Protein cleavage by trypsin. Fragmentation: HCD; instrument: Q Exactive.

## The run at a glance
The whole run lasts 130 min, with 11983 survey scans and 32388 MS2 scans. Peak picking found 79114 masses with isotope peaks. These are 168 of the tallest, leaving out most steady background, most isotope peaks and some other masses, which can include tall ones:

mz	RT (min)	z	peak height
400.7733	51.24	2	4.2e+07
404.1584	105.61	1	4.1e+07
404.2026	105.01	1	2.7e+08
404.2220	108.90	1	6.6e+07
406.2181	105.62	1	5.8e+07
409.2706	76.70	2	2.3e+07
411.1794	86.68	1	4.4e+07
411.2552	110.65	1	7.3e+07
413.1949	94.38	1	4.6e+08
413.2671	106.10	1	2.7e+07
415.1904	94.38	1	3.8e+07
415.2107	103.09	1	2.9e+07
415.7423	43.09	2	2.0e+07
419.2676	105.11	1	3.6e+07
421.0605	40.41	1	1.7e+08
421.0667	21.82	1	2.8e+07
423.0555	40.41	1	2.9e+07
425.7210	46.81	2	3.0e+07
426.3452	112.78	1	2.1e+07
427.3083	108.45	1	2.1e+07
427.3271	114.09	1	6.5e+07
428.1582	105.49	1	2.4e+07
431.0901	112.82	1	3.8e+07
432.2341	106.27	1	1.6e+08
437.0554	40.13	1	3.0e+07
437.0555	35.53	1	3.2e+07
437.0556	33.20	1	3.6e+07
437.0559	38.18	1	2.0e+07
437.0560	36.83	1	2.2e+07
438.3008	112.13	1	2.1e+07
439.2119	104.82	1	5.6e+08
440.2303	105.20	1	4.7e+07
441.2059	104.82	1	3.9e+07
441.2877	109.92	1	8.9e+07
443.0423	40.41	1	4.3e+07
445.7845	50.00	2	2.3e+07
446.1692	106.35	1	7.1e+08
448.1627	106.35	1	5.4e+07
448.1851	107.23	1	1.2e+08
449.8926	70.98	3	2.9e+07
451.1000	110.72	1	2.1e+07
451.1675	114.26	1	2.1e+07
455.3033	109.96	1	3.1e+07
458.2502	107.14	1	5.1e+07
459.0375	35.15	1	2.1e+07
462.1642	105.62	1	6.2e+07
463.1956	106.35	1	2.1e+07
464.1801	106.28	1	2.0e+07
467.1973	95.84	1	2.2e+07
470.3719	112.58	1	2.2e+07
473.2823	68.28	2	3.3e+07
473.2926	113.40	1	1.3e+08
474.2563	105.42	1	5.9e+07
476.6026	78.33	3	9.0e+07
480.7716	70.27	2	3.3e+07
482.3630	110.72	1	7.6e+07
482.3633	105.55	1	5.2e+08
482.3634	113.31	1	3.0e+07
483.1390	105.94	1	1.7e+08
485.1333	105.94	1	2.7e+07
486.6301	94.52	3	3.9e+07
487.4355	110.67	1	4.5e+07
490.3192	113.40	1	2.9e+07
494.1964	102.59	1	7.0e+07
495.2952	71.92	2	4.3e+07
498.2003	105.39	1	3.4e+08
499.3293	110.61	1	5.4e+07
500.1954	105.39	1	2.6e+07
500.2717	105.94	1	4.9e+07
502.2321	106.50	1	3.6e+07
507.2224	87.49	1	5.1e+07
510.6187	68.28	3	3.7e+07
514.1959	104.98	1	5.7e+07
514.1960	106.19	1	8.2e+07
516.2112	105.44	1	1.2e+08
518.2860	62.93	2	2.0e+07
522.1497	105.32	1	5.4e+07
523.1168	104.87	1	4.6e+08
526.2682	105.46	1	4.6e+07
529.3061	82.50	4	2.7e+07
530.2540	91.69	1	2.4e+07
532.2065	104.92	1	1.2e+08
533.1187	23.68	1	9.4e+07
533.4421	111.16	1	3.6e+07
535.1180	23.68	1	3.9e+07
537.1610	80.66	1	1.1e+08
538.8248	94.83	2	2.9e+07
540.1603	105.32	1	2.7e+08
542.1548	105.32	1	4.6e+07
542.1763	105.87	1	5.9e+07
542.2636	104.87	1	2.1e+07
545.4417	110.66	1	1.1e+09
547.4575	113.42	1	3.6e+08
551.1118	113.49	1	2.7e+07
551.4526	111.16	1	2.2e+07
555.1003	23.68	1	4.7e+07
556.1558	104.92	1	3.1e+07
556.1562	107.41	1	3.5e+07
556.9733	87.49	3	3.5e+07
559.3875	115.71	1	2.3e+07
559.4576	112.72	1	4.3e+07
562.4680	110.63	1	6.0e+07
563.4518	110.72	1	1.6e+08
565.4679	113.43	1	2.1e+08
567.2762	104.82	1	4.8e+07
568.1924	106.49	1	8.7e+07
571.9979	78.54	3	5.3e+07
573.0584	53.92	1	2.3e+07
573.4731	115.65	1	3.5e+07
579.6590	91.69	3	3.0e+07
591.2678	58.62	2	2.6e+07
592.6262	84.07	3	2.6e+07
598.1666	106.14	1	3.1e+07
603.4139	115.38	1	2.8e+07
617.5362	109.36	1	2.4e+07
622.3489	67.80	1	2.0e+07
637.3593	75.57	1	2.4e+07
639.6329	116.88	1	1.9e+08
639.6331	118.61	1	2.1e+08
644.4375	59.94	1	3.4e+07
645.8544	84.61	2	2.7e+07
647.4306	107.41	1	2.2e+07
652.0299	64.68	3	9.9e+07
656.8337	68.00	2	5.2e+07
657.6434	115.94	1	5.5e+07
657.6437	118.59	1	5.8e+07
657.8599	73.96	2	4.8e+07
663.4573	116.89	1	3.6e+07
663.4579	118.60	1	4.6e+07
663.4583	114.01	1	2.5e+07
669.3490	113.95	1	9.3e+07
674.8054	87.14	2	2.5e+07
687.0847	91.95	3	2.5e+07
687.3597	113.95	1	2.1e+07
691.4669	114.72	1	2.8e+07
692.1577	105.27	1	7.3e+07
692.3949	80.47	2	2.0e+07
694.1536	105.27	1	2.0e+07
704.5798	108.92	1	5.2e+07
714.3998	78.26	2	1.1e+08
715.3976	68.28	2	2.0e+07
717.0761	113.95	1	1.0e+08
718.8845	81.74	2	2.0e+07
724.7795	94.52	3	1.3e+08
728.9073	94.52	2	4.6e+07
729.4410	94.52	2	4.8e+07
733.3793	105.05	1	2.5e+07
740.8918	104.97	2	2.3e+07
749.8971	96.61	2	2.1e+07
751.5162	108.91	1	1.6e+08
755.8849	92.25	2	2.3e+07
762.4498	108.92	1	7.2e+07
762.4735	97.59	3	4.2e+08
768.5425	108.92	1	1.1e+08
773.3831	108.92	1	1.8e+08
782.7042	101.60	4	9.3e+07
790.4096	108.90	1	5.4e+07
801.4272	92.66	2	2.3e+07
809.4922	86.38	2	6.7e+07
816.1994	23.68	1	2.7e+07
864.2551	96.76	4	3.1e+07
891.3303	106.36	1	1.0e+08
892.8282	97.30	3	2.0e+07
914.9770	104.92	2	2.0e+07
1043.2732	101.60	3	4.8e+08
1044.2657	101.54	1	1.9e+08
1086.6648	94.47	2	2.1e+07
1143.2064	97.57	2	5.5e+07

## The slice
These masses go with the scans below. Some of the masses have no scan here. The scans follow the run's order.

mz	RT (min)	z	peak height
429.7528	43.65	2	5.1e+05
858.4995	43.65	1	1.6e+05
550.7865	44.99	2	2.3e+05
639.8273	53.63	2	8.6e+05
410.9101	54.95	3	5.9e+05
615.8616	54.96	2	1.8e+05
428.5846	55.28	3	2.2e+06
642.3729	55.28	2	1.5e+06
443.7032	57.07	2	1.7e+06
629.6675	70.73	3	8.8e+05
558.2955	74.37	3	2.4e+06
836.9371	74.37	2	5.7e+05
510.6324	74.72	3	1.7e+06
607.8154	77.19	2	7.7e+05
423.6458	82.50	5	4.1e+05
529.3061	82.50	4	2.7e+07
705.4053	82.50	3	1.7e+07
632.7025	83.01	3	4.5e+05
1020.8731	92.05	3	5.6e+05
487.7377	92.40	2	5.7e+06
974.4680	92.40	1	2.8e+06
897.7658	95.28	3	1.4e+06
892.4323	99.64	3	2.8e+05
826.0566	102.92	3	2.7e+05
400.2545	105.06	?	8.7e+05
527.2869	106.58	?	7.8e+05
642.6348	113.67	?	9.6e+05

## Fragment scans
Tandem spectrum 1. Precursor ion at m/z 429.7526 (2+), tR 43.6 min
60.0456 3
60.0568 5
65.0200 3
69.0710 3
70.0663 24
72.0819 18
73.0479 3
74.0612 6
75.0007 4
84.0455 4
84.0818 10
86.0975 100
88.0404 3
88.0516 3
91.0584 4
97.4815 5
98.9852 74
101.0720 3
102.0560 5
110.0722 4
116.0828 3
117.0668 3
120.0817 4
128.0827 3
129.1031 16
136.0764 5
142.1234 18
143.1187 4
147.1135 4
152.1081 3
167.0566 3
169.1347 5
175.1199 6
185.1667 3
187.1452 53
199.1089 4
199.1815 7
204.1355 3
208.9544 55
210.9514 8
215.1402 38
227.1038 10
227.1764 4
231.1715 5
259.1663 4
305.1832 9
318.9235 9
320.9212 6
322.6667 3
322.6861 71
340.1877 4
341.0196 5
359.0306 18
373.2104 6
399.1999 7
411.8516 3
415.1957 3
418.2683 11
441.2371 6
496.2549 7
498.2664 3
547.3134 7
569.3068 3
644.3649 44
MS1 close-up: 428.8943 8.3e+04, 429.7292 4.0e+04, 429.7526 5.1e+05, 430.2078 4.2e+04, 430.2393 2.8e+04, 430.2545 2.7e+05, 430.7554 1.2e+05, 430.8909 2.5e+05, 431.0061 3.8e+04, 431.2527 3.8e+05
Interpretation: ITPEITGK - 99%
Fragment matches: immonium P (70.0663) | immonium T (74.0612) | immonium E-H2O (84.0455) | immonium K-NH3 (84.0818) | immonium L/I (86.0975) | immonium E (102.0560) | y1-H2O (129.1031) | y1 (147.1135) | a2 (187.1452) | internal TP (199.1089) | y2 (204.1355) | b2 (215.1402) | internal PE (227.1038) | y3 (305.1832) | y6++ (322.6861) | internal PEI (340.1877) | y7++ (373.2104) | y4 (418.2683) | b4 (441.2371) | y5 (547.3134) | y6 (644.3649)

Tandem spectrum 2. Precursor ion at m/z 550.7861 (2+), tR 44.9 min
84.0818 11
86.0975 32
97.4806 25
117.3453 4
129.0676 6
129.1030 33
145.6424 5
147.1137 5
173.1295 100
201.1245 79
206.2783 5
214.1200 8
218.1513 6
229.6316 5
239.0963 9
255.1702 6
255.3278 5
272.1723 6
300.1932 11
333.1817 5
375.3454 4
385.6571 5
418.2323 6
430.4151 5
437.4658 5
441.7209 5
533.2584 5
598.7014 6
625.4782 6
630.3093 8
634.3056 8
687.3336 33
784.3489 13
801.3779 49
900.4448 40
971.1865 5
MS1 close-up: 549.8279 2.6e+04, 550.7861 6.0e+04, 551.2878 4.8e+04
Interpretation: SLVNGPDAEKA - 99%
Fragment matches: immonium K-NH3 (84.0818) | immonium L/I (86.0975) | a2 (173.1295) | b2 (201.1245) | internal VN (214.1200) | y2 (218.1513) | b3 (300.1932) | y4 (418.2323) | y9-H2O++ (441.7209) | y5 (533.2584) | y6 (630.3093) | y7 (687.3336) | y8-NH3 (784.3489) | y8 (801.3779) | y9 (900.4448)

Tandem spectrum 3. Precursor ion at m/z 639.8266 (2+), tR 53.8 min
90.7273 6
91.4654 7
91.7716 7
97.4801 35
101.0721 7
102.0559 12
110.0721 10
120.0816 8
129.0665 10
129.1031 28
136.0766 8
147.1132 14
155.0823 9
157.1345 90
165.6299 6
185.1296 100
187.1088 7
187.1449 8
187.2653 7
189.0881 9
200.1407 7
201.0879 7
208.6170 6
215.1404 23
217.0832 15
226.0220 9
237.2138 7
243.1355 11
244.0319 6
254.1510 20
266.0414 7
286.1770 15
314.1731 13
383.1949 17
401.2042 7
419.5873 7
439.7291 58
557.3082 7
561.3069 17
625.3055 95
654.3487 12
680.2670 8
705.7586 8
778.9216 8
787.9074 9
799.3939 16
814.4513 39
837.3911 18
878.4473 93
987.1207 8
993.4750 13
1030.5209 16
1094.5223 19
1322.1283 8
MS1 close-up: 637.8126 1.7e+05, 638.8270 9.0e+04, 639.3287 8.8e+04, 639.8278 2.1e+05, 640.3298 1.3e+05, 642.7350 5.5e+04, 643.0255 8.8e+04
Interpretation: AITDPGVPAYM[Oxidation]K - 80%
Fragment matches: y1-H2O (129.1031) | immonium Y (136.0766) | y1 (147.1132) | internal PG (155.0823) | a2 (157.1345) | b2 (185.1296) | internal IT-CO (187.1449) | internal TD-CO (189.0881) | internal IT (215.1404) | internal TD (217.0832) | internal PGV (254.1510) | b3 (286.1770) | b4-H2O (383.1949) | b4 (401.2042) | y8++ (439.7291) | y5-CH4SO (561.3069) | y5 (625.3055) | b7 (654.3487) | y8-CH4SO (814.4513) | y8 (878.4473) | y9 (993.4750) | y10-CH4SO (1030.5209) | y10 (1094.5223)

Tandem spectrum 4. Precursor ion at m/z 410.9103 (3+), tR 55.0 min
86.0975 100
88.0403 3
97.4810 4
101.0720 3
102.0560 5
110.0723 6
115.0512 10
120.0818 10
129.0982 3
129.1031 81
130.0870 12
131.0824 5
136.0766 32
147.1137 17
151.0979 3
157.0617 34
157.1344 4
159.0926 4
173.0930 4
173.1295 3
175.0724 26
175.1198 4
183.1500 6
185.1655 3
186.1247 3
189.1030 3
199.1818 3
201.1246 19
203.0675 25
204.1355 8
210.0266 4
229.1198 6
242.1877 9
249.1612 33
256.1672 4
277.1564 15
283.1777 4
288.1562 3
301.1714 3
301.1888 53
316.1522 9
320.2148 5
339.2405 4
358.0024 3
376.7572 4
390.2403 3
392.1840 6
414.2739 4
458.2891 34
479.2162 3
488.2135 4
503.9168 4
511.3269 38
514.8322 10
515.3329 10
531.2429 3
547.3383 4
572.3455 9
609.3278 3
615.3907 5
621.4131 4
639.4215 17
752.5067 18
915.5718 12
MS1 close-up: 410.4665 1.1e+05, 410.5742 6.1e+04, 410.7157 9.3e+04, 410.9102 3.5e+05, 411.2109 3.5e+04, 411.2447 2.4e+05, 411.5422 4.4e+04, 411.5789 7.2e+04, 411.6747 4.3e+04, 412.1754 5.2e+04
Interpretation: SDIYLKPLPGK - 99%
Fragment matches: immonium L/I (86.0975) | immonium D (88.0403) | y1-H2O (129.1031) | y1-NH3 (130.0870) | immonium Y (136.0766) | y1 (147.1137) | y3++ (151.0979) | a2 (175.0724) | y2-H2O (186.1247) | internal DI-CO (201.1246) | b2 (203.0675) | y2 (204.1355) | internal DI (229.1198) | internal LK (242.1877) | internal IY-CO (249.1612) | y5++ (256.1672) | internal IY (277.1564) | y3-H2O (283.1777) | a3 (288.1562) | y3 (301.1888) | b3 (316.1522) | y6++ (320.2148) | internal LKP (339.2405) | y7++ (376.7572) | internal IYL (390.2403) | internal DIY (392.1840) | y4 (414.2739) | y8++ (458.2891) | b4 (479.2162) | y5 (511.3269) | y9++ (514.8322) | y9++ isotope (515.3329) | y10++ (572.3455) | y6 (639.4215) | y7 (752.5067) | y8 (915.5718)

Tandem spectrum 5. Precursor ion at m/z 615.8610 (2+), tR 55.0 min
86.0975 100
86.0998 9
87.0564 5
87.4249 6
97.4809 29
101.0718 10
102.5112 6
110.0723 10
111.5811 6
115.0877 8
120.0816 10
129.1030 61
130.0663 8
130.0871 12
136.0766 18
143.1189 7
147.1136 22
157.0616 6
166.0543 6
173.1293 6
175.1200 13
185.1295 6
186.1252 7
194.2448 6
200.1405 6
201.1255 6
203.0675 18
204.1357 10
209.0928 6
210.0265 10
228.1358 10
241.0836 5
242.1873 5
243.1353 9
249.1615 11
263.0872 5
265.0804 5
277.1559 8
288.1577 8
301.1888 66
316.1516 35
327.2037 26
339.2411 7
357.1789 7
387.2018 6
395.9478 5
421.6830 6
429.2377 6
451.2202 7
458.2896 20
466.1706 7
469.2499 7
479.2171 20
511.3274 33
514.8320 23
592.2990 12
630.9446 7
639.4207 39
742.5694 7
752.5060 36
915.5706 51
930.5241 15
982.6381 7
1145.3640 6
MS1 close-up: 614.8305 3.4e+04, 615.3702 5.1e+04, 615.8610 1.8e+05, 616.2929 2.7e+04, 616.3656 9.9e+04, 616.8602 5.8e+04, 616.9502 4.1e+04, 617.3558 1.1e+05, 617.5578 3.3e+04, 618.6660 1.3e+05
Same neutral mass as scan 4, in a different charge state and at about the same time. Shared peaks include scan 4's y2, y3, y5, y6, y7, y8, y8++ and y9++.
Interpretation: SDIYLKPLPGK - 99%
Fragment matches: immonium L/I (86.0975) | y1-H2O (129.1030) | y1-NH3 (130.0871) | immonium Y (136.0766) | y1 (147.1136) | y2-H2O (186.1252) | b2 (203.0675) | y2 (204.1357) | internal LK (242.1873) | internal IY-CO (249.1615) | internal IY (277.1559) | a3 (288.1577) | y3 (301.1888) | b3 (316.1516) | internal LKP (339.2411) | a4 (451.2202) | y8++ (458.2896) | b4 (479.2171) | y5 (511.3274) | y9++ (514.8320) | b5 (592.2990) | y6 (639.4207) | y7 (752.5060) | y8 (915.5706)

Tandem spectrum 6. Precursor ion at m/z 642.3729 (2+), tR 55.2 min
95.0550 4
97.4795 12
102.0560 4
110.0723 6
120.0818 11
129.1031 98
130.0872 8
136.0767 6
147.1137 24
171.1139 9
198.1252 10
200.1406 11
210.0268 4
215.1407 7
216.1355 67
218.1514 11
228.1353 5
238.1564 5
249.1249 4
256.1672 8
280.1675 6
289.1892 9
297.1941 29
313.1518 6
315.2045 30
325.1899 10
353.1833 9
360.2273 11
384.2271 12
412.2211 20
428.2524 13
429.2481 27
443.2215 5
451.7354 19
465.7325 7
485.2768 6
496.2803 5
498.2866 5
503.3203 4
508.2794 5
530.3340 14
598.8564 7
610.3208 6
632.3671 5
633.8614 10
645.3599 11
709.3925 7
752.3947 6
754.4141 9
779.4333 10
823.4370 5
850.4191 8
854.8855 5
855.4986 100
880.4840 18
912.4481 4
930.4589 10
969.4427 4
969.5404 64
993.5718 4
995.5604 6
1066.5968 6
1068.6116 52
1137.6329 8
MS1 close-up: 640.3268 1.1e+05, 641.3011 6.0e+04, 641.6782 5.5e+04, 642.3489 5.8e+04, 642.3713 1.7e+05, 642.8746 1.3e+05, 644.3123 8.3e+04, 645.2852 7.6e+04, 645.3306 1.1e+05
Interpretation: SKVNPLDAVAAAK - 99%
Fragment matches: y1-H2O (129.1031) | y1-NH3 (130.0872) | y1 (147.1137) | internal AV (171.1139) | b2-H2O (198.1252) | y2-H2O (200.1406) | b2 (216.1355) | y2 (218.1514) | y3 (289.1892) | b3-H2O (297.1941) | b3 (315.2045) | internal NPL (325.1899) | y4 (360.2273) | b4-NH3 (412.2211) | y9++ (428.2524) | b4 (429.2481) | y10++ (485.2768) | internal PLDAV (496.2803) | b10++ (498.2866) | y6 (530.3340) | y12++ (598.8564) | prec-NH3++ (633.8614) | y7 (645.3599) | b7 (754.4141) | y9 (855.4986) | y10 (969.5404) | b10 (995.5604) | b11 (1066.5968) | y11 (1068.6116) | b12 (1137.6329)

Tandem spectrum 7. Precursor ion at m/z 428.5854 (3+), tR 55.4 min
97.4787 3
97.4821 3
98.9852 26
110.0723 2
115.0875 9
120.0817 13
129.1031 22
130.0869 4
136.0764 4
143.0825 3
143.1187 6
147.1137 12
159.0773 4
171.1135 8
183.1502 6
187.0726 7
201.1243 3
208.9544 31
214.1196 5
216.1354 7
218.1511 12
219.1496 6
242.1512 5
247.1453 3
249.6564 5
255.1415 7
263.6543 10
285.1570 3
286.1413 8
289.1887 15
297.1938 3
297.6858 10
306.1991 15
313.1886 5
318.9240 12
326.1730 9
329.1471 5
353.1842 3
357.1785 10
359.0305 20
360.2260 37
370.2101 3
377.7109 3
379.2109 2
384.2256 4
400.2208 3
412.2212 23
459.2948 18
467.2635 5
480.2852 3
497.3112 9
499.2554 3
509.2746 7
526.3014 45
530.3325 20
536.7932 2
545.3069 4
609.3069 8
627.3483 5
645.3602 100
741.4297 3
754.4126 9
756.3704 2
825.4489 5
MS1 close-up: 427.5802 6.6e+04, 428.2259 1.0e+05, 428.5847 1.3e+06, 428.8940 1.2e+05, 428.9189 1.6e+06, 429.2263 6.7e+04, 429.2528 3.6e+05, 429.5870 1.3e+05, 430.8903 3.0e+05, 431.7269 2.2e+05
Same neutral mass as scan 6, at another charge and at about the same time. The peaks in common include scan 6's b2, b7, y1, y2, y3, y4, y6 and y7.
Interpretation: SKVNPLDAVAAAK - 99%
Fragment matches: internal AA-CO (115.0875) | y1-H2O (129.1031) | y1-NH3 (130.0869) | internal AA (143.0825) | internal AV-CO (143.1187) | y1 (147.1137) | internal DA-CO (159.0773) | internal AV (171.1135) | internal DA (187.0726) | y2-NH3 (201.1243) | internal VN (214.1196) | b2 (216.1354) | y2 (218.1511) | internal AVA (242.1512) | b5-NH3++ (255.1415) | b5++ (263.6543) | internal DAV (286.1413) | y3 (289.1887) | b3-H2O (297.1938) | internal AVAA (313.1886) | internal PLD (326.1730) | internal DAVA (357.1785) | y4 (360.2260) | b7++ (377.7109) | b4-NH3 (412.2212) | y5 (459.2948) | b5-NH3 (509.2746) | b5 (526.3014) | y6 (530.3325) | y7-H2O (627.3483) | y7 (645.3602) | b7 (754.4126) | b8 (825.4489)

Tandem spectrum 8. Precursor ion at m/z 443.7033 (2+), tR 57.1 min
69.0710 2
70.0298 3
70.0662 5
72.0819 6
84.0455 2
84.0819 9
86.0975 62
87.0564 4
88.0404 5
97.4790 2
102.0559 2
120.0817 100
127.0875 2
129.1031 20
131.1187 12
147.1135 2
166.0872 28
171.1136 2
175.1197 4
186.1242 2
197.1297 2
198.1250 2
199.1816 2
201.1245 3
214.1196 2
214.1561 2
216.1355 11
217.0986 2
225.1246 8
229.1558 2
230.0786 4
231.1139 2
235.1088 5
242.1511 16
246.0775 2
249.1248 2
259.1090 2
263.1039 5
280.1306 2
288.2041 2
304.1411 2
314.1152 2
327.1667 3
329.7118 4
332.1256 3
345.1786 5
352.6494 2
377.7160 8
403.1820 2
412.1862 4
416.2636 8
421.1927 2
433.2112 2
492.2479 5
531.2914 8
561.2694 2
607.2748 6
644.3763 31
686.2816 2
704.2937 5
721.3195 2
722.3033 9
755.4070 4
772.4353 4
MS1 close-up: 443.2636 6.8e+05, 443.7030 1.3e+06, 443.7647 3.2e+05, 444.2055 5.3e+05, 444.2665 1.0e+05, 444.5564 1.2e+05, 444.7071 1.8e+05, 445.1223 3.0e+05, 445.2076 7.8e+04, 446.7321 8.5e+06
Interpretation: no confident match

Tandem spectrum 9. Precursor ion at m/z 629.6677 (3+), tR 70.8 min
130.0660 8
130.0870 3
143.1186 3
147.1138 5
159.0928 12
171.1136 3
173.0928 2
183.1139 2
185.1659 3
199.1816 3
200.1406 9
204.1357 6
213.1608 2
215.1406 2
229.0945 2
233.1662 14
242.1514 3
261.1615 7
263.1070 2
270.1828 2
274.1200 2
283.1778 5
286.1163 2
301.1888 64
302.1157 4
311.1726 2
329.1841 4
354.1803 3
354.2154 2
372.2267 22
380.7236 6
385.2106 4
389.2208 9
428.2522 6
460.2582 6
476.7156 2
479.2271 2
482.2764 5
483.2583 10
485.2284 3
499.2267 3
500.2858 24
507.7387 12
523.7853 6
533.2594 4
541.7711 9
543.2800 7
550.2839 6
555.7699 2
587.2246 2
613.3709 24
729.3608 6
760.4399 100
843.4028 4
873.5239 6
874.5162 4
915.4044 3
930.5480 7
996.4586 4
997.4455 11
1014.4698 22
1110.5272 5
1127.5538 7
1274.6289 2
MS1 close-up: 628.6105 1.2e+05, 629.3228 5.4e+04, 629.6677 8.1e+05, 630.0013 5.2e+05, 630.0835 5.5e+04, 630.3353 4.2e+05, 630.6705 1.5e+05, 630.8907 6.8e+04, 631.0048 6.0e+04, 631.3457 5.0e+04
Interpretation: AKEVDWNNGIFLQAPGK - 99%
Fragment matches: y1-NH3 (130.0870) | internal GI-CO (143.1186) | y1 (147.1138) | immonium W (159.0928) | internal GI (171.1136) | b2-NH3 (183.1139) | b2 (200.1406) | y2 (204.1357) | internal NN (229.0945) | internal IF-CO (233.1662) | internal LQ (242.1514) | internal IF (261.1615) | internal DW-CO (274.1200) | y3-H2O (283.1778) | internal NNG (286.1163) | y3 (301.1888) | internal DW (302.1157) | b3-H2O (311.1726) | b3 (329.1841) | internal QAPG (354.1803) | y4-H2O (354.2154) | y4 (372.2267) | y7++ (380.7236) | internal FLQ (389.2208) | b4 (428.2522) | internal FLQA (460.2582) | b8++ (479.2271) | y5-NH3 (483.2583) | b9-NH3++ (499.2267) | y5 (500.2858) | b9++ (507.7387) | b5 (543.2800) | b10-NH3++ (555.7699) | y6 (613.3709) | b6 (729.3608) | y7 (760.4399) | b7 (843.4028) | y8 (873.5239) | y9 (930.5480) | b9-H2O (996.4586) | b9-NH3 (997.4455) | b9 (1014.4698) | b10-NH3 (1110.5272) | b10 (1127.5538) | b11 (1274.6289)

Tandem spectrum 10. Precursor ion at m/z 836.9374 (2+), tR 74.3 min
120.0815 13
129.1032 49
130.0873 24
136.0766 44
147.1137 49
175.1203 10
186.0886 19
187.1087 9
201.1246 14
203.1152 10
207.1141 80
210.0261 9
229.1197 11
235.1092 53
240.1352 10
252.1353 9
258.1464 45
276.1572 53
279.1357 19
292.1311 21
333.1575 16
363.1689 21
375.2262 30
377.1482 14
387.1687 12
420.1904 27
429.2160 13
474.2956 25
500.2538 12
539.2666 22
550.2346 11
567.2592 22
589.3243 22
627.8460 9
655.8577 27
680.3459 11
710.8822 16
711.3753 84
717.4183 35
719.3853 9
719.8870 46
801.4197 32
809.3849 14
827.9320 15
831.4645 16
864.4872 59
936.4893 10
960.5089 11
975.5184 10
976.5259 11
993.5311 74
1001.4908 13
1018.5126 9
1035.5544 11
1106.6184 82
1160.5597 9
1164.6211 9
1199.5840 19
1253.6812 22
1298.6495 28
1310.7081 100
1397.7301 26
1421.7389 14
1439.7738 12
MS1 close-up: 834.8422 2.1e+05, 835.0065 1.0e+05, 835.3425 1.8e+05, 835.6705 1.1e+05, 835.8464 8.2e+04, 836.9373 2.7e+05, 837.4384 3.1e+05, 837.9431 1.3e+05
Interpretation: AYQGFLEFKDVVEK - 99%
Fragment matches: immonium F (120.0815) | y1-H2O (129.1032) | y1-NH3 (130.0873) | immonium Y (136.0766) | y1 (147.1137) | internal QG (186.0886) | internal VE-CO (201.1246) | a2 (207.1141) | internal VE (229.1197) | b2 (235.1092) | y2-H2O (258.1464) | y2 (276.1572) | internal YQ (292.1311) | internal QGF (333.1575) | b3 (363.1689) | y3 (375.2262) | b4 (420.1904) | y4 (474.2956) | a5 (539.2666) | b5-NH3 (550.2346) | b5 (567.2592) | y5 (589.3243) | y11++ (655.8577) | b6 (680.3459) | y12-H2O++ (710.8822) | y12-NH3++ (711.3753) | y6 (717.4183) | y12++ (719.8870) | y13++ (801.4197) | b7 (809.3849) | prec-H2O++ (827.9320) | y7 (864.4872) | y8-H2O (975.5184) | y8-H2O isotope (976.5259) | y8 (993.5311) | y9 (1106.6184) | b10 (1199.5840) | y10 (1253.6812) | b11 (1298.6495) | y11 (1310.7081) | b12 (1397.7301) | y12-NH3 (1421.7389)

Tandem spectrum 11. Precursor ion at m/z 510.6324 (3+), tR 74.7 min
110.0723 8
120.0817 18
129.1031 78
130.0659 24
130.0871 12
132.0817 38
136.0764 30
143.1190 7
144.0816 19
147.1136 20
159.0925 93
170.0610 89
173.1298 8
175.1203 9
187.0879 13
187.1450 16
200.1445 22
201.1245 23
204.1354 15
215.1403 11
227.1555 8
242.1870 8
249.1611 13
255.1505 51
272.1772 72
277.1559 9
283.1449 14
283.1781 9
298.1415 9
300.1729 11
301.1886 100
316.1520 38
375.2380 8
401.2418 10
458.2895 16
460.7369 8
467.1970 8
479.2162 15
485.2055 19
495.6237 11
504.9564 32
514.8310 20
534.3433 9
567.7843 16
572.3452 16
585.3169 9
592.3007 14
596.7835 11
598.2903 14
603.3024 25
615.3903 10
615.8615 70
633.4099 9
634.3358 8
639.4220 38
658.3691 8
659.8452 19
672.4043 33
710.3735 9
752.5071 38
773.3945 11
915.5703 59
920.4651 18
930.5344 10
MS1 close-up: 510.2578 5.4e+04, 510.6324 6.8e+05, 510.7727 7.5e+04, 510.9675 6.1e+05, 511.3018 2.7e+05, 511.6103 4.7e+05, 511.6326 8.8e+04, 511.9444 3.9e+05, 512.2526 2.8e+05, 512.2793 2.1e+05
Against scan 4, this peptide measures about 299.17 Da heavier. Recurring here: that scan's y2, y3, y6, y7, y8, y8++, y9++ and y10++.
Interpretation: WLSDIYLKPLPGK - 99%
Fragment matches: y1-H2O (129.1031) | y1-NH3 (130.0871) | immonium Y (136.0764) | y1 (147.1136) | immonium W (159.0925) | internal LS-CO (173.1298) | internal LS (201.1245) | y2 (204.1354) | internal LK (242.1870) | internal IY-CO (249.1611) | a2 (272.1772) | internal IY (277.1559) | y3-H2O (283.1781) | internal LSD-H2O (298.1415) | b2 (300.1729) | y3 (301.1886) | internal LSD (316.1520) | y8++ (458.2895) | internal SDIY (479.2162) | prec-NH3+++ (504.9564) | y9++ (514.8310) | y10++ (572.3452) | y11++ (615.8615) | y6 (639.4220) | y12++ (672.4043) | y7 (752.5071) | y8 (915.5703)

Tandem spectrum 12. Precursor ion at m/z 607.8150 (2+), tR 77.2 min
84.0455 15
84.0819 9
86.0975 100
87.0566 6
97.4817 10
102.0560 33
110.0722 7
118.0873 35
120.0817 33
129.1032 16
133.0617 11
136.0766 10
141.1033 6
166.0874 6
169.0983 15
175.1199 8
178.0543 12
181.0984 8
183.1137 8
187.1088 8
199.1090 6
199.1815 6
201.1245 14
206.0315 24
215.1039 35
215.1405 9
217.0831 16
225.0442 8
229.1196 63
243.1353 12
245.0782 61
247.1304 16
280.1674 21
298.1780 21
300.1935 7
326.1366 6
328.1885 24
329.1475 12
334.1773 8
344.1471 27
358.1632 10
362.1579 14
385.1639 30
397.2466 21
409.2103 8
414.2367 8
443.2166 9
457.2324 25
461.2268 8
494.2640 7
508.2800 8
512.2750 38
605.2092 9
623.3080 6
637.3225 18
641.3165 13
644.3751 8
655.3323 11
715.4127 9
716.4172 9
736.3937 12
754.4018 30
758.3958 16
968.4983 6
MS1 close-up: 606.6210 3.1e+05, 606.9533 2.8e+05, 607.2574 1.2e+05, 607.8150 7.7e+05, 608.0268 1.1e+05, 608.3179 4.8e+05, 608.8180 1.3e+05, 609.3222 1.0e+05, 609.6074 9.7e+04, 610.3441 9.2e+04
Interpretation: VDLEPTVVDEV - 99%
Fragment matches: immonium E-H2O (84.0455) | immonium L/I (86.0975) | immonium E (102.0560) | y1 (118.0873) | internal PT-H2O (181.0984) | internal TV-H2O (183.1137) | a2 (187.1088) | internal PT (199.1090) | internal TV (201.1245) | b2 (215.1039) | internal LE-CO (215.1405) | internal DE-CO (217.0831) | y2-H2O (229.1196) | internal LE (243.1353) | internal DE (245.0782) | y2 (247.1304) | internal PTV-H2O (280.1674) | internal PTV (298.1780) | a3 (300.1935) | b3 (328.1885) | y3-H2O (344.1471) | internal DLE (358.1632) | y3 (362.1579) | internal PTVV (397.2466) | y4-H2O (443.2166) | b4 (457.2324) | y4 (461.2268) | internal PTVVD (512.2750) | b6-H2O (637.3225) | internal PTVVDE (641.3165) | b6 (655.3323) | b7-H2O (736.3937) | b7 (754.4018) | y7 (758.3958) | b9 (968.4983)

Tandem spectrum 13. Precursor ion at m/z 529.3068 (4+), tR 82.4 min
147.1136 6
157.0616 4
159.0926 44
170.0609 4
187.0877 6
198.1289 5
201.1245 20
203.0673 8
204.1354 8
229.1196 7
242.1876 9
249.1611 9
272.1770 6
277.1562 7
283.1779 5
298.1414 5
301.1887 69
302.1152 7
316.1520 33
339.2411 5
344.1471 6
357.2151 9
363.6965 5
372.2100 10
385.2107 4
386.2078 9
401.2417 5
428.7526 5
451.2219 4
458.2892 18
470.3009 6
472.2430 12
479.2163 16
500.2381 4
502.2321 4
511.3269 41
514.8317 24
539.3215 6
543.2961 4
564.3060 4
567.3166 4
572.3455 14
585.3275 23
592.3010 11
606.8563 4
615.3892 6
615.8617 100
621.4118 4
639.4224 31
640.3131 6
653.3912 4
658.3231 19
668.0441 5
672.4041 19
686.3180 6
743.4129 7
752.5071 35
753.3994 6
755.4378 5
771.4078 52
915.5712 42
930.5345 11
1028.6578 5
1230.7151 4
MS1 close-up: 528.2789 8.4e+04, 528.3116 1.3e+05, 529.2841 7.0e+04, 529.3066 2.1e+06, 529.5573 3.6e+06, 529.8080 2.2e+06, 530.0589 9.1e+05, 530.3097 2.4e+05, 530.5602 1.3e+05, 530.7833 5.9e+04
Interpretation: IKDIDWLSDIYLKPLPGK - 50% / LKDIDWLSDIYLKPLPGK - 50%
The sequence fits with Ile and with Leu.
Fragment matches under the best match: y1 (147.1136) | immonium W (159.0926) | internal LS (201.1245) | internal SD (203.0673) | y2 (204.1354) | internal DI (229.1196) | b2 (242.1876) | internal IY-CO (249.1611) | internal IY (277.1562) | y3-H2O (283.1779) | internal LSD-H2O (298.1414) | y3 (301.1887) | internal DW (302.1152) | internal LSD (316.1520) | internal LKP (339.2411) | internal DID (344.1471) | b3 (357.2151) | b6++ (386.2078) | y8++ (458.2892) | b4 (470.3009) | internal KDID (472.2430) | internal SDIY (479.2163) | internal DWLS (502.2321) | y5 (511.3269) | y9++ (514.8317) | b5-H2O (567.3166) | y10++ (572.3455) | b5 (585.3275) | y11-H2O++ (606.8563) | y11++ (615.8617) | y6 (639.4224) | y12++ (672.4041) | a6 (743.4129) | y7 (752.5071) | b6-H2O (753.3994) | b6 (771.4078) | y8 (915.5712) | y9 (1028.6578) | y11 (1230.7151)

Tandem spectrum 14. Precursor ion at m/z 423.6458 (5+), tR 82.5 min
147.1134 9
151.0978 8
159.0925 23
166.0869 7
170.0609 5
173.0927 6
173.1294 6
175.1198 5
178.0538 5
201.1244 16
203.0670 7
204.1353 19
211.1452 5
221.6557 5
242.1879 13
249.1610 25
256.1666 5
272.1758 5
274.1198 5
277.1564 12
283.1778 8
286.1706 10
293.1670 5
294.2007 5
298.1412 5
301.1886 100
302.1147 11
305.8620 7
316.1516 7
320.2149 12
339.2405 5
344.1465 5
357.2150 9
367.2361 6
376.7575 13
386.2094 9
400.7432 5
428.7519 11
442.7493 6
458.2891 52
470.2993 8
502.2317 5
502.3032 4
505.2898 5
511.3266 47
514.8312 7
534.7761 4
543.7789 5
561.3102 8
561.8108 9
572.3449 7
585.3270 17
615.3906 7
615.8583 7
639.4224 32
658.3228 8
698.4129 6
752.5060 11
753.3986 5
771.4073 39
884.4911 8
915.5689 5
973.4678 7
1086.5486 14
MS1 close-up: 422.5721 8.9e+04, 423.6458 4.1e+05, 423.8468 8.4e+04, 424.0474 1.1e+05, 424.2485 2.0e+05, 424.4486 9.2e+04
Interpretation: IKDIDWLSDIYLKPLPGK - 50% / LKDIDWLSDIYLKPLPGK - 50%
The sequence fits with Ile and with Leu.
Fragment matches under the best match: y1 (147.1134) | y3++ (151.0978) | immonium W (159.0925) | internal LS-CO (173.1294) | internal LS (201.1244) | internal SD (203.0670) | y2 (204.1353) | internal PL (211.1452) | b2 (242.1879) | internal IY-CO (249.1610) | y5++ (256.1666) | internal DW-CO (274.1198) | internal IY (277.1564) | y3-H2O (283.1778) | b5++ (293.1670) | internal LSD-H2O (298.1412) | y3 (301.1886) | internal DW (302.1147) | y8+++ (305.8620) | internal LSD (316.1516) | y6++ (320.2149) | internal LKP (339.2405) | internal DID (344.1465) | b3 (357.2150) | y7++ (376.7575) | b6++ (386.2094) | b7++ (442.7493) | y8++ (458.2891) | b4 (470.2993) | internal DWLS (502.2317) | internal YLKP (502.3032) | y5 (511.3266) | y9++ (514.8312) | b9-H2O++ (534.7761) | b9++ (543.7789) | y10++ (572.3449) | b5 (585.3270) | y11++ (615.8583) | y6 (639.4224) | y7 (752.5060) | b6-H2O (753.3986) | b6 (771.4073) | b7 (884.4911) | y8 (915.5689) | b9 (1086.5486)

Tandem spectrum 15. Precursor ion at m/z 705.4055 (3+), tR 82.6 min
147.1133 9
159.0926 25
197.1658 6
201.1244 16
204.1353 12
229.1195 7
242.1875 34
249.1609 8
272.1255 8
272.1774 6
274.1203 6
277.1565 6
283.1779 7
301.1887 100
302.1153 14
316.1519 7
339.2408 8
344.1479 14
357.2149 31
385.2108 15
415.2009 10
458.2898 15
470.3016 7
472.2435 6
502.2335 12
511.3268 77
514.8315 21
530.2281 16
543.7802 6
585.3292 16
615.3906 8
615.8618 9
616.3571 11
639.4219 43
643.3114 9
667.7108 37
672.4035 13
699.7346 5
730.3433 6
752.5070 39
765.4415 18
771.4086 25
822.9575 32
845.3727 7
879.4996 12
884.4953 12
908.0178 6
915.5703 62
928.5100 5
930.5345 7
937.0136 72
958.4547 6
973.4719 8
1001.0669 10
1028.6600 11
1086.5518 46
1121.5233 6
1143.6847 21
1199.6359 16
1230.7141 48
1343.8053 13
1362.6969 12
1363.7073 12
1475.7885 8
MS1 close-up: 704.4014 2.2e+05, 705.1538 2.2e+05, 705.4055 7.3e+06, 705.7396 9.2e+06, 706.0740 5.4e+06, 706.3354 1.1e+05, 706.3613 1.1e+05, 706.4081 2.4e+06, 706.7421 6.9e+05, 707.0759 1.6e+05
Interpretation: IKDIDWLSDIYLKPLPGK - 50% / LKDIDWLSDIYLKPLPGK - 50%
The sequence fits with Ile and with Leu.
Fragment matches under the best match: y1 (147.1133) | immonium W (159.0926) | internal LS (201.1244) | y2 (204.1353) | internal DI (229.1195) | b2 (242.1875) | internal IY-CO (249.1609) | internal DW-CO (274.1203) | internal IY (277.1565) | y3-H2O (283.1779) | y3 (301.1887) | internal DW (302.1153) | internal LSD (316.1519) | internal LKP (339.2408) | internal DID (344.1479) | b3 (357.2149) | internal IDW (415.2009) | y8++ (458.2898) | b4 (470.3016) | internal KDID (472.2435) | internal DWLS (502.2335) | y5 (511.3268) | y9++ (514.8315) | internal DIDW (530.2281) | b9++ (543.7802) | b5 (585.3292) | y11++ (615.8618) | y6 (639.4219) | y17+++ (667.7108) | y12++ (672.4035) | prec-NH3+++ (699.7346) | y7 (752.5070) | y13++ (765.4415) | b6 (771.4086) | y14++ (822.9575) | y15++ (879.4996) | b7 (884.4953) | y8 (915.5703) | y16++ (937.0136) | y17++ (1001.0669) | y9 (1028.6600) | b9 (1086.5518) | y10 (1143.6847) | b10 (1199.6359) | y11 (1230.7141) | y12 (1343.8053) | b11 (1362.6969) | b11 isotope (1363.7073) | b12 (1475.7885)

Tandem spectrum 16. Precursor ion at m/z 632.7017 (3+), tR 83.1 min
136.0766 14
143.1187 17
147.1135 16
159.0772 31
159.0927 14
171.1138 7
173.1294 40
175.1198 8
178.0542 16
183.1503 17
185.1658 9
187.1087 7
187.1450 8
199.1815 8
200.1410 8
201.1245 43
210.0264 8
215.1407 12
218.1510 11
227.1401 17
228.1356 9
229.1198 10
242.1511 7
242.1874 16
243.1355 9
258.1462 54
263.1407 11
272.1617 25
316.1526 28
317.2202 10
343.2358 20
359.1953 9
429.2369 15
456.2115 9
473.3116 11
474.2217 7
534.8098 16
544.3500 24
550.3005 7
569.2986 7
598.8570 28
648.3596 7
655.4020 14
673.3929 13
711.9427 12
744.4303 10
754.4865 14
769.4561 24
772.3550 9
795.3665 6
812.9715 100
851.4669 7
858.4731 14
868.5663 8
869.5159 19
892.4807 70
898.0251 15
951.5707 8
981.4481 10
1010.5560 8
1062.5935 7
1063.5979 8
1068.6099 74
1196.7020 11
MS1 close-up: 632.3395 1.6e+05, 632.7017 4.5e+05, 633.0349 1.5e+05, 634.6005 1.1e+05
Interpretation: TGLSDLLKPLNAEAGVVAK - 99%
Fragment matches: internal GL-CO (143.1187) | y1 (147.1135) | b2 (159.0772) | internal GL (171.1138) | y2-H2O (200.1410) | y2-NH3 (201.1245) | y2 (218.1510) | internal LN (228.1356) | internal DL (229.1198) | internal LK (242.1874) | internal GLS (258.1462) | b3 (272.1617) | internal LSD (316.1526) | y3 (317.2202) | b4 (359.1953) | internal LSDL (429.2369) | b5-H2O (456.2115) | y5 (473.3116) | b5 (474.2217) | y11++ (534.8098) | y6 (544.3500) | b6-H2O (569.2986) | y12++ (598.8570) | y13++ (655.4020) | y7 (673.3929) | y14++ (711.9427) | y8 (744.4303) | y15++ (769.4561) | y16++ (812.9715) | y9 (858.4731) | y17++ (869.5159) | y18++ (898.0251) | y11 (1068.6099) | y12 (1196.7020)

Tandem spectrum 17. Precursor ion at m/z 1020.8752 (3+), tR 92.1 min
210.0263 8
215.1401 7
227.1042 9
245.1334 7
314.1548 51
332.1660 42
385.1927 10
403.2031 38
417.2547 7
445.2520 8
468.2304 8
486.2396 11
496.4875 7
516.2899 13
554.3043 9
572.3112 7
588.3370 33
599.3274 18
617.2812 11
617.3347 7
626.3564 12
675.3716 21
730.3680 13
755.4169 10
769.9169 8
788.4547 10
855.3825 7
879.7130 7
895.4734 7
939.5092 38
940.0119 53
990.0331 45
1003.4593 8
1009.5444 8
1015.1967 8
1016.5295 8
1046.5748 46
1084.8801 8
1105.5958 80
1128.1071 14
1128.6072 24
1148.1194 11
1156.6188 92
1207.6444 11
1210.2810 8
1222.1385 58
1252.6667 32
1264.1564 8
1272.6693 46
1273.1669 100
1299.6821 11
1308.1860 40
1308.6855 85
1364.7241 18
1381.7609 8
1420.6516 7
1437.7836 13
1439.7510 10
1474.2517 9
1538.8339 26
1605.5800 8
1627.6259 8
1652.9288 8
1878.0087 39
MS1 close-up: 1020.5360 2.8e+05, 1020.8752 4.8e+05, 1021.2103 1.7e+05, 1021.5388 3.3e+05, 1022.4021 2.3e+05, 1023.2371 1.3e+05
Interpretation: ISMLATMGYITPEITGKFPGYLSP[Oxidation]SAGLK with an M+1 precursor - 95%
Fragment matches: internal IT (215.1401) | internal PE (227.1042) | internal ML (245.1334) | b3-H2O (314.1548) | b3 (332.1660) | internal SMLA (403.2031) | a4 (417.2547) | b4 (445.2520) | b5 (516.2899) | y6 (588.3370) | b6-H2O (599.3274) | b6 (617.3347) | internal PEITGK (626.3564) | y7 (675.3716) | b7-H2O (730.3680) | y15++ (769.9169) | y8 (788.4547) | b17-H2O++ (895.4734) | y18++ (939.5092) | y18++ isotope (940.0119) | y19++ (990.0331) | y20++ (1046.5748) | y11 (1105.5958) | y21++ (1128.1071) | y21++ isotope (1128.6072) | y22++ (1156.6188) | y23++ (1222.1385) | y12 (1252.6667) | y24-NH3++ (1264.1564) | y24++ (1272.6693) | y24++ isotope (1273.1669) | y25++ (1308.1860) | y25++ isotope (1308.6855) | y26++ (1364.7241) | y14 (1437.7836) | y15 (1538.8339) | y18 (1878.0087)

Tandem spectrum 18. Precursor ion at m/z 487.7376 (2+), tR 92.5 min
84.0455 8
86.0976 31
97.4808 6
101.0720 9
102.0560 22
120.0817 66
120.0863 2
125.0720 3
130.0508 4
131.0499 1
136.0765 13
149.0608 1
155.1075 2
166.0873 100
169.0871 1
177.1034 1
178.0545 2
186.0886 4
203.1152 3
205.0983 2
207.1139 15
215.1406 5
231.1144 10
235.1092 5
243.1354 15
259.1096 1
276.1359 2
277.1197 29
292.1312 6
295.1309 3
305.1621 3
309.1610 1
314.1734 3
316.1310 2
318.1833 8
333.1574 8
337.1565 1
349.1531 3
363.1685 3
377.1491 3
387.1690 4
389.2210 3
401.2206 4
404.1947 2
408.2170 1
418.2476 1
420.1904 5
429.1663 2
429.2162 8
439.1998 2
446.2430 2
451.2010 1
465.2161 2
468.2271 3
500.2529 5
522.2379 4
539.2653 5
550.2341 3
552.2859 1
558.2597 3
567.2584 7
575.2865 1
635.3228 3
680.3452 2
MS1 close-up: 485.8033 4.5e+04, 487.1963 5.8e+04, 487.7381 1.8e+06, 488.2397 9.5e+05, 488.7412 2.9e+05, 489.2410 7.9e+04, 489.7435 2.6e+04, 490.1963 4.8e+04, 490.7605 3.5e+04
Relative to scan 10, this peptide measures about 698.40 Da lighter. Shared peaks include that scan's b2, b3, b4, b5 and b6. Shifted by that mass: scan 10's y7 to 166.0873 (y1 here), y8 to 295.1309 (y2 here), y9 to 408.2170 (y3 here).
Interpretation: AYQGFLEF - 98%
Fragment matches: immonium E-H2O (84.0455) | immonium L/I (86.0976) | immonium Q (101.0720) | immonium E (102.0560) | immonium F (120.0817) | immonium Y (136.0765) | y1 (166.0873) | internal GF-CO (177.1034) | internal QG (186.0886) | internal GF (205.0983) | a2 (207.1139) | internal LE-CO (215.1406) | b2 (235.1092) | internal LE (243.1354) | y2-H2O (277.1197) | internal YQ (292.1312) | y2 (295.1309) | internal GFL (318.1833) | internal QGF (333.1574) | internal YQG (349.1531) | b3 (363.1685) | y3 (408.2170) | b4 (420.1904) | internal QGFL (446.2430) | a5 (539.2653) | b5-NH3 (550.2341) | b5 (567.2584) | b6 (680.3452)

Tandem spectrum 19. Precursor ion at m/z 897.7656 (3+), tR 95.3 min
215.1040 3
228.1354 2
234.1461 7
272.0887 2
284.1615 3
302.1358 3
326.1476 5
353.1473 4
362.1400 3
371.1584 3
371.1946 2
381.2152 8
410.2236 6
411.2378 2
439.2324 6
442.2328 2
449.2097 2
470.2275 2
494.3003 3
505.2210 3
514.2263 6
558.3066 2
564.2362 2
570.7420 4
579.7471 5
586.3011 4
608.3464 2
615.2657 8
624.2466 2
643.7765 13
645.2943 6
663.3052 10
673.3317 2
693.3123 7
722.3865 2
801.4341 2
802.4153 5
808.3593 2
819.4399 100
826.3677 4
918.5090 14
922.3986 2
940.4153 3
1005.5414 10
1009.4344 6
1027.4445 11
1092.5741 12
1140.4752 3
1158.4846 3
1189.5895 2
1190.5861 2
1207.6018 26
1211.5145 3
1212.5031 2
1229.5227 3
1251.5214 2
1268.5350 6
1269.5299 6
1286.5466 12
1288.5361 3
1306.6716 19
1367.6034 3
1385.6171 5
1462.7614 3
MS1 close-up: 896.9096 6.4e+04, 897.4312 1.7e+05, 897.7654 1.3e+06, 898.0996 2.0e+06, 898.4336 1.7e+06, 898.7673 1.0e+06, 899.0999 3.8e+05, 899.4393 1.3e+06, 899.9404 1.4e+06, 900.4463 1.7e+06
Interpretation: TTVM[Oxidation]DVYNSMAGVVDSSVPNNLFSK - 99%
Fragment matches: internal DV (215.1040) | internal NL (228.1354) | y2 (234.1461) | b3-H2O (284.1615) | internal VDS (302.1358) | internal PNN (326.1476) | internal VM[Oxidation]D (362.1400) | internal GVVD (371.1946) | y3 (381.2152) | y7++ (410.2236) | internal PNNL (439.2324) | b4 (449.2097) | y4 (494.3003) | b5 (564.2362) | internal PNNLF (586.3011) | y5 (608.3464) | b6-H2O (645.2943) | b6 (663.3052) | internal PNNLFS (673.3317) | y6 (722.3865) | y7-H2O (801.4341) | y7-NH3 (802.4153) | b7-H2O (808.3593) | y7 (819.4399) | b7 (826.3677) | y8 (918.5090) | b8-H2O (922.3986) | b8 (940.4153) | y9 (1005.5414) | b9-H2O (1009.4344) | b9 (1027.4445) | y10 (1092.5741) | b10-H2O (1140.4752) | b10 (1158.4846) | y11-H2O (1189.5895) | y11-H2O isotope (1190.5861) | y11 (1207.6018) | b11-H2O (1211.5145) | b11-NH3 (1212.5031) | b11 (1229.5227) | b12-H2O (1268.5350) | b12-NH3 (1269.5299) | b12 (1286.5466) | y12 (1306.6716) | b13-H2O (1367.6034) | b13 (1385.6171) | y14 (1462.7614)

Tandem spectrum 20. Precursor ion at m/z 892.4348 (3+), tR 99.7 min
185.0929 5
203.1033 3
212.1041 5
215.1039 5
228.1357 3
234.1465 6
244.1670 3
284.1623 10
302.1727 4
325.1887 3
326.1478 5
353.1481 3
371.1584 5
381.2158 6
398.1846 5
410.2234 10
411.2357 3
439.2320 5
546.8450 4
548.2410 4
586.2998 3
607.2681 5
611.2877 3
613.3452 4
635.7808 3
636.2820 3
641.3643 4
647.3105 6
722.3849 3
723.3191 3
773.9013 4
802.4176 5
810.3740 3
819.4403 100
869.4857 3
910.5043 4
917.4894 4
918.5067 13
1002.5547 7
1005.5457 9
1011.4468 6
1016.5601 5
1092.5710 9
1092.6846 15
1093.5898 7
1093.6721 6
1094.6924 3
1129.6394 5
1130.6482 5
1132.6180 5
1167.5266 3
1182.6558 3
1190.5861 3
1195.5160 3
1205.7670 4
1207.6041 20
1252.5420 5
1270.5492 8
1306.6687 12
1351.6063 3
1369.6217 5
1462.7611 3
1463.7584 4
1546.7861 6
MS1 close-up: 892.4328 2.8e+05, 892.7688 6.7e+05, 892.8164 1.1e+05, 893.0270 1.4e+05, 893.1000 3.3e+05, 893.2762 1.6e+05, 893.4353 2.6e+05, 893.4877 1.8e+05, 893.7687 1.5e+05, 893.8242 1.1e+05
Against scan 19, the neutral mass is about 15.99 Da lighter. Recurring here: scan 19's y7, y7++, y8, y9, y10, y11, y12 and y14. Moved by the same mass: scan 19's b5 to 548.2410, b6 to 647.3105, b7 to 810.3740, b9 to 1011.4468, b12 to 1270.5492.
Interpretation: TTVMDVYNSMAGVVDSSVPNNLFSK - 99%
Fragment matches: b2-H2O (185.0929) | b2 (203.1033) | internal PN (212.1041) | internal DV (215.1039) | internal NL (228.1357) | y2 (234.1465) | b3-H2O (284.1623) | b3 (302.1727) | internal PNN (326.1478) | y3 (381.2158) | y7++ (410.2234) | internal PNNL (439.2320) | b5 (548.2410) | internal PNNLF (586.2998) | b6 (647.3105) | y6 (722.3849) | y7-NH3 (802.4176) | b7 (810.3740) | y7 (819.4403) | y8 (918.5067) | y9 (1005.5457) | b9 (1011.4468) | y10 (1092.5710) | b11-H2O (1195.5160) | y11 (1207.6041) | b12-H2O (1252.5420) | b12 (1270.5492) | y12 (1306.6687) | b13-H2O (1351.6063) | b13 (1369.6217) | y14 (1462.7611) | y14 isotope (1463.7584)

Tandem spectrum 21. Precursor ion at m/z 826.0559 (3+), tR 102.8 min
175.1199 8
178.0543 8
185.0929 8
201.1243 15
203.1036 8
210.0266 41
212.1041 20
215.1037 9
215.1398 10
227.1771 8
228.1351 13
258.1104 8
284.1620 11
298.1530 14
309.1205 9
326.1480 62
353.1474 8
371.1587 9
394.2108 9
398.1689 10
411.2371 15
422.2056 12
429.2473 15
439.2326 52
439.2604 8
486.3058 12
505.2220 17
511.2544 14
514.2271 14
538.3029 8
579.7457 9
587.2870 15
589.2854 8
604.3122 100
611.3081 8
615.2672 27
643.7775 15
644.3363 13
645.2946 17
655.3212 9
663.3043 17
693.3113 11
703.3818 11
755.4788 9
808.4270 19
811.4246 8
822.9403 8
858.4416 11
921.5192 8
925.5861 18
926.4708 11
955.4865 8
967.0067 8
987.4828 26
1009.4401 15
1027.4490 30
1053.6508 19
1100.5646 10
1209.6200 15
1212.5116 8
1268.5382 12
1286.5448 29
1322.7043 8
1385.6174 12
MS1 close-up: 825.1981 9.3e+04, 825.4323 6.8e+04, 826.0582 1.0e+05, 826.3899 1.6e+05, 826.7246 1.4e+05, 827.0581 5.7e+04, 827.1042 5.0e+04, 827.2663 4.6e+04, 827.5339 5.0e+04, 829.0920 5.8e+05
Compared with scan 19, this peptide measures about 215.13 Da lighter. The peaks in common include that scan's b6, b9, b12 and b13. Moved by the same mass: scan 19's y7 to 604.3122 (y5 here), y8 to 703.3818 (y6 here).
Interpretation: TTVM[Oxidation]DVYNSMAGVVDSSVPNNLF - 90%
Fragment matches: b2-H2O (185.0929) | b2 (203.1036) | internal AGV (228.1351) | b3-H2O (284.1620) | internal PNN (326.1480) | internal PNNL (439.2326) | y5-NH3 (587.2870) | y5 (604.3122) | b6-H2O (645.2946) | b6 (663.3043) | y6 (703.3818) | b9-H2O (1009.4401) | b9 (1027.4490) | b12-H2O (1268.5382) | b12 (1286.5448) | b13 (1385.6174)

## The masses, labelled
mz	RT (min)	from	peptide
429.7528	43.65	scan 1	ITPEITGK
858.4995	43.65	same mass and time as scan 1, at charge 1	ITPEITGK
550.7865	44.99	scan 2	SLVNGPDAEKA
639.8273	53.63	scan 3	AITDPGVPAYM[Oxidation]K (uncertain)
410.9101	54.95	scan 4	SDIYLKPLPGK
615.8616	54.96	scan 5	SDIYLKPLPGK
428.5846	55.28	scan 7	SKVNPLDAVAAAK
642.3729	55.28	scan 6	SKVNPLDAVAAAK
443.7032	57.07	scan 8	unknown
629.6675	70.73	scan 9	AKEVDWNNGIFLQAPGK
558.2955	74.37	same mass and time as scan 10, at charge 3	AYQGFLEFKDVVEK
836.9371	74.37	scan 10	AYQGFLEFKDVVEK
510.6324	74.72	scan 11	WLSDIYLKPLPGK
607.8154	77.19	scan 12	VDLEPTVVDEV
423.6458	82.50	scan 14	IKDIDWLSDIYLKPLPGK (I or L uncertain)
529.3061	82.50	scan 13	IKDIDWLSDIYLKPLPGK (I or L uncertain)
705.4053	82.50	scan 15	IKDIDWLSDIYLKPLPGK (I or L uncertain)
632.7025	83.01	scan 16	TGLSDLLKPLNAEAGVVAK
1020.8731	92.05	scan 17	ISMLATMGYITPEITGKFPGYLSP[Oxidation]SAGLK with an M+1 precursor
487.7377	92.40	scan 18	AYQGFLEF
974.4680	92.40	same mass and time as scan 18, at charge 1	AYQGFLEF
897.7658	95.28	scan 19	TTVM[Oxidation]DVYNSMAGVVDSSVPNNLFSK
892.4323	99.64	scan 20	TTVMDVYNSMAGVVDSSVPNNLFSK
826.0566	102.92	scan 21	TTVM[Oxidation]DVYNSMAGVVDSSVPNNLF
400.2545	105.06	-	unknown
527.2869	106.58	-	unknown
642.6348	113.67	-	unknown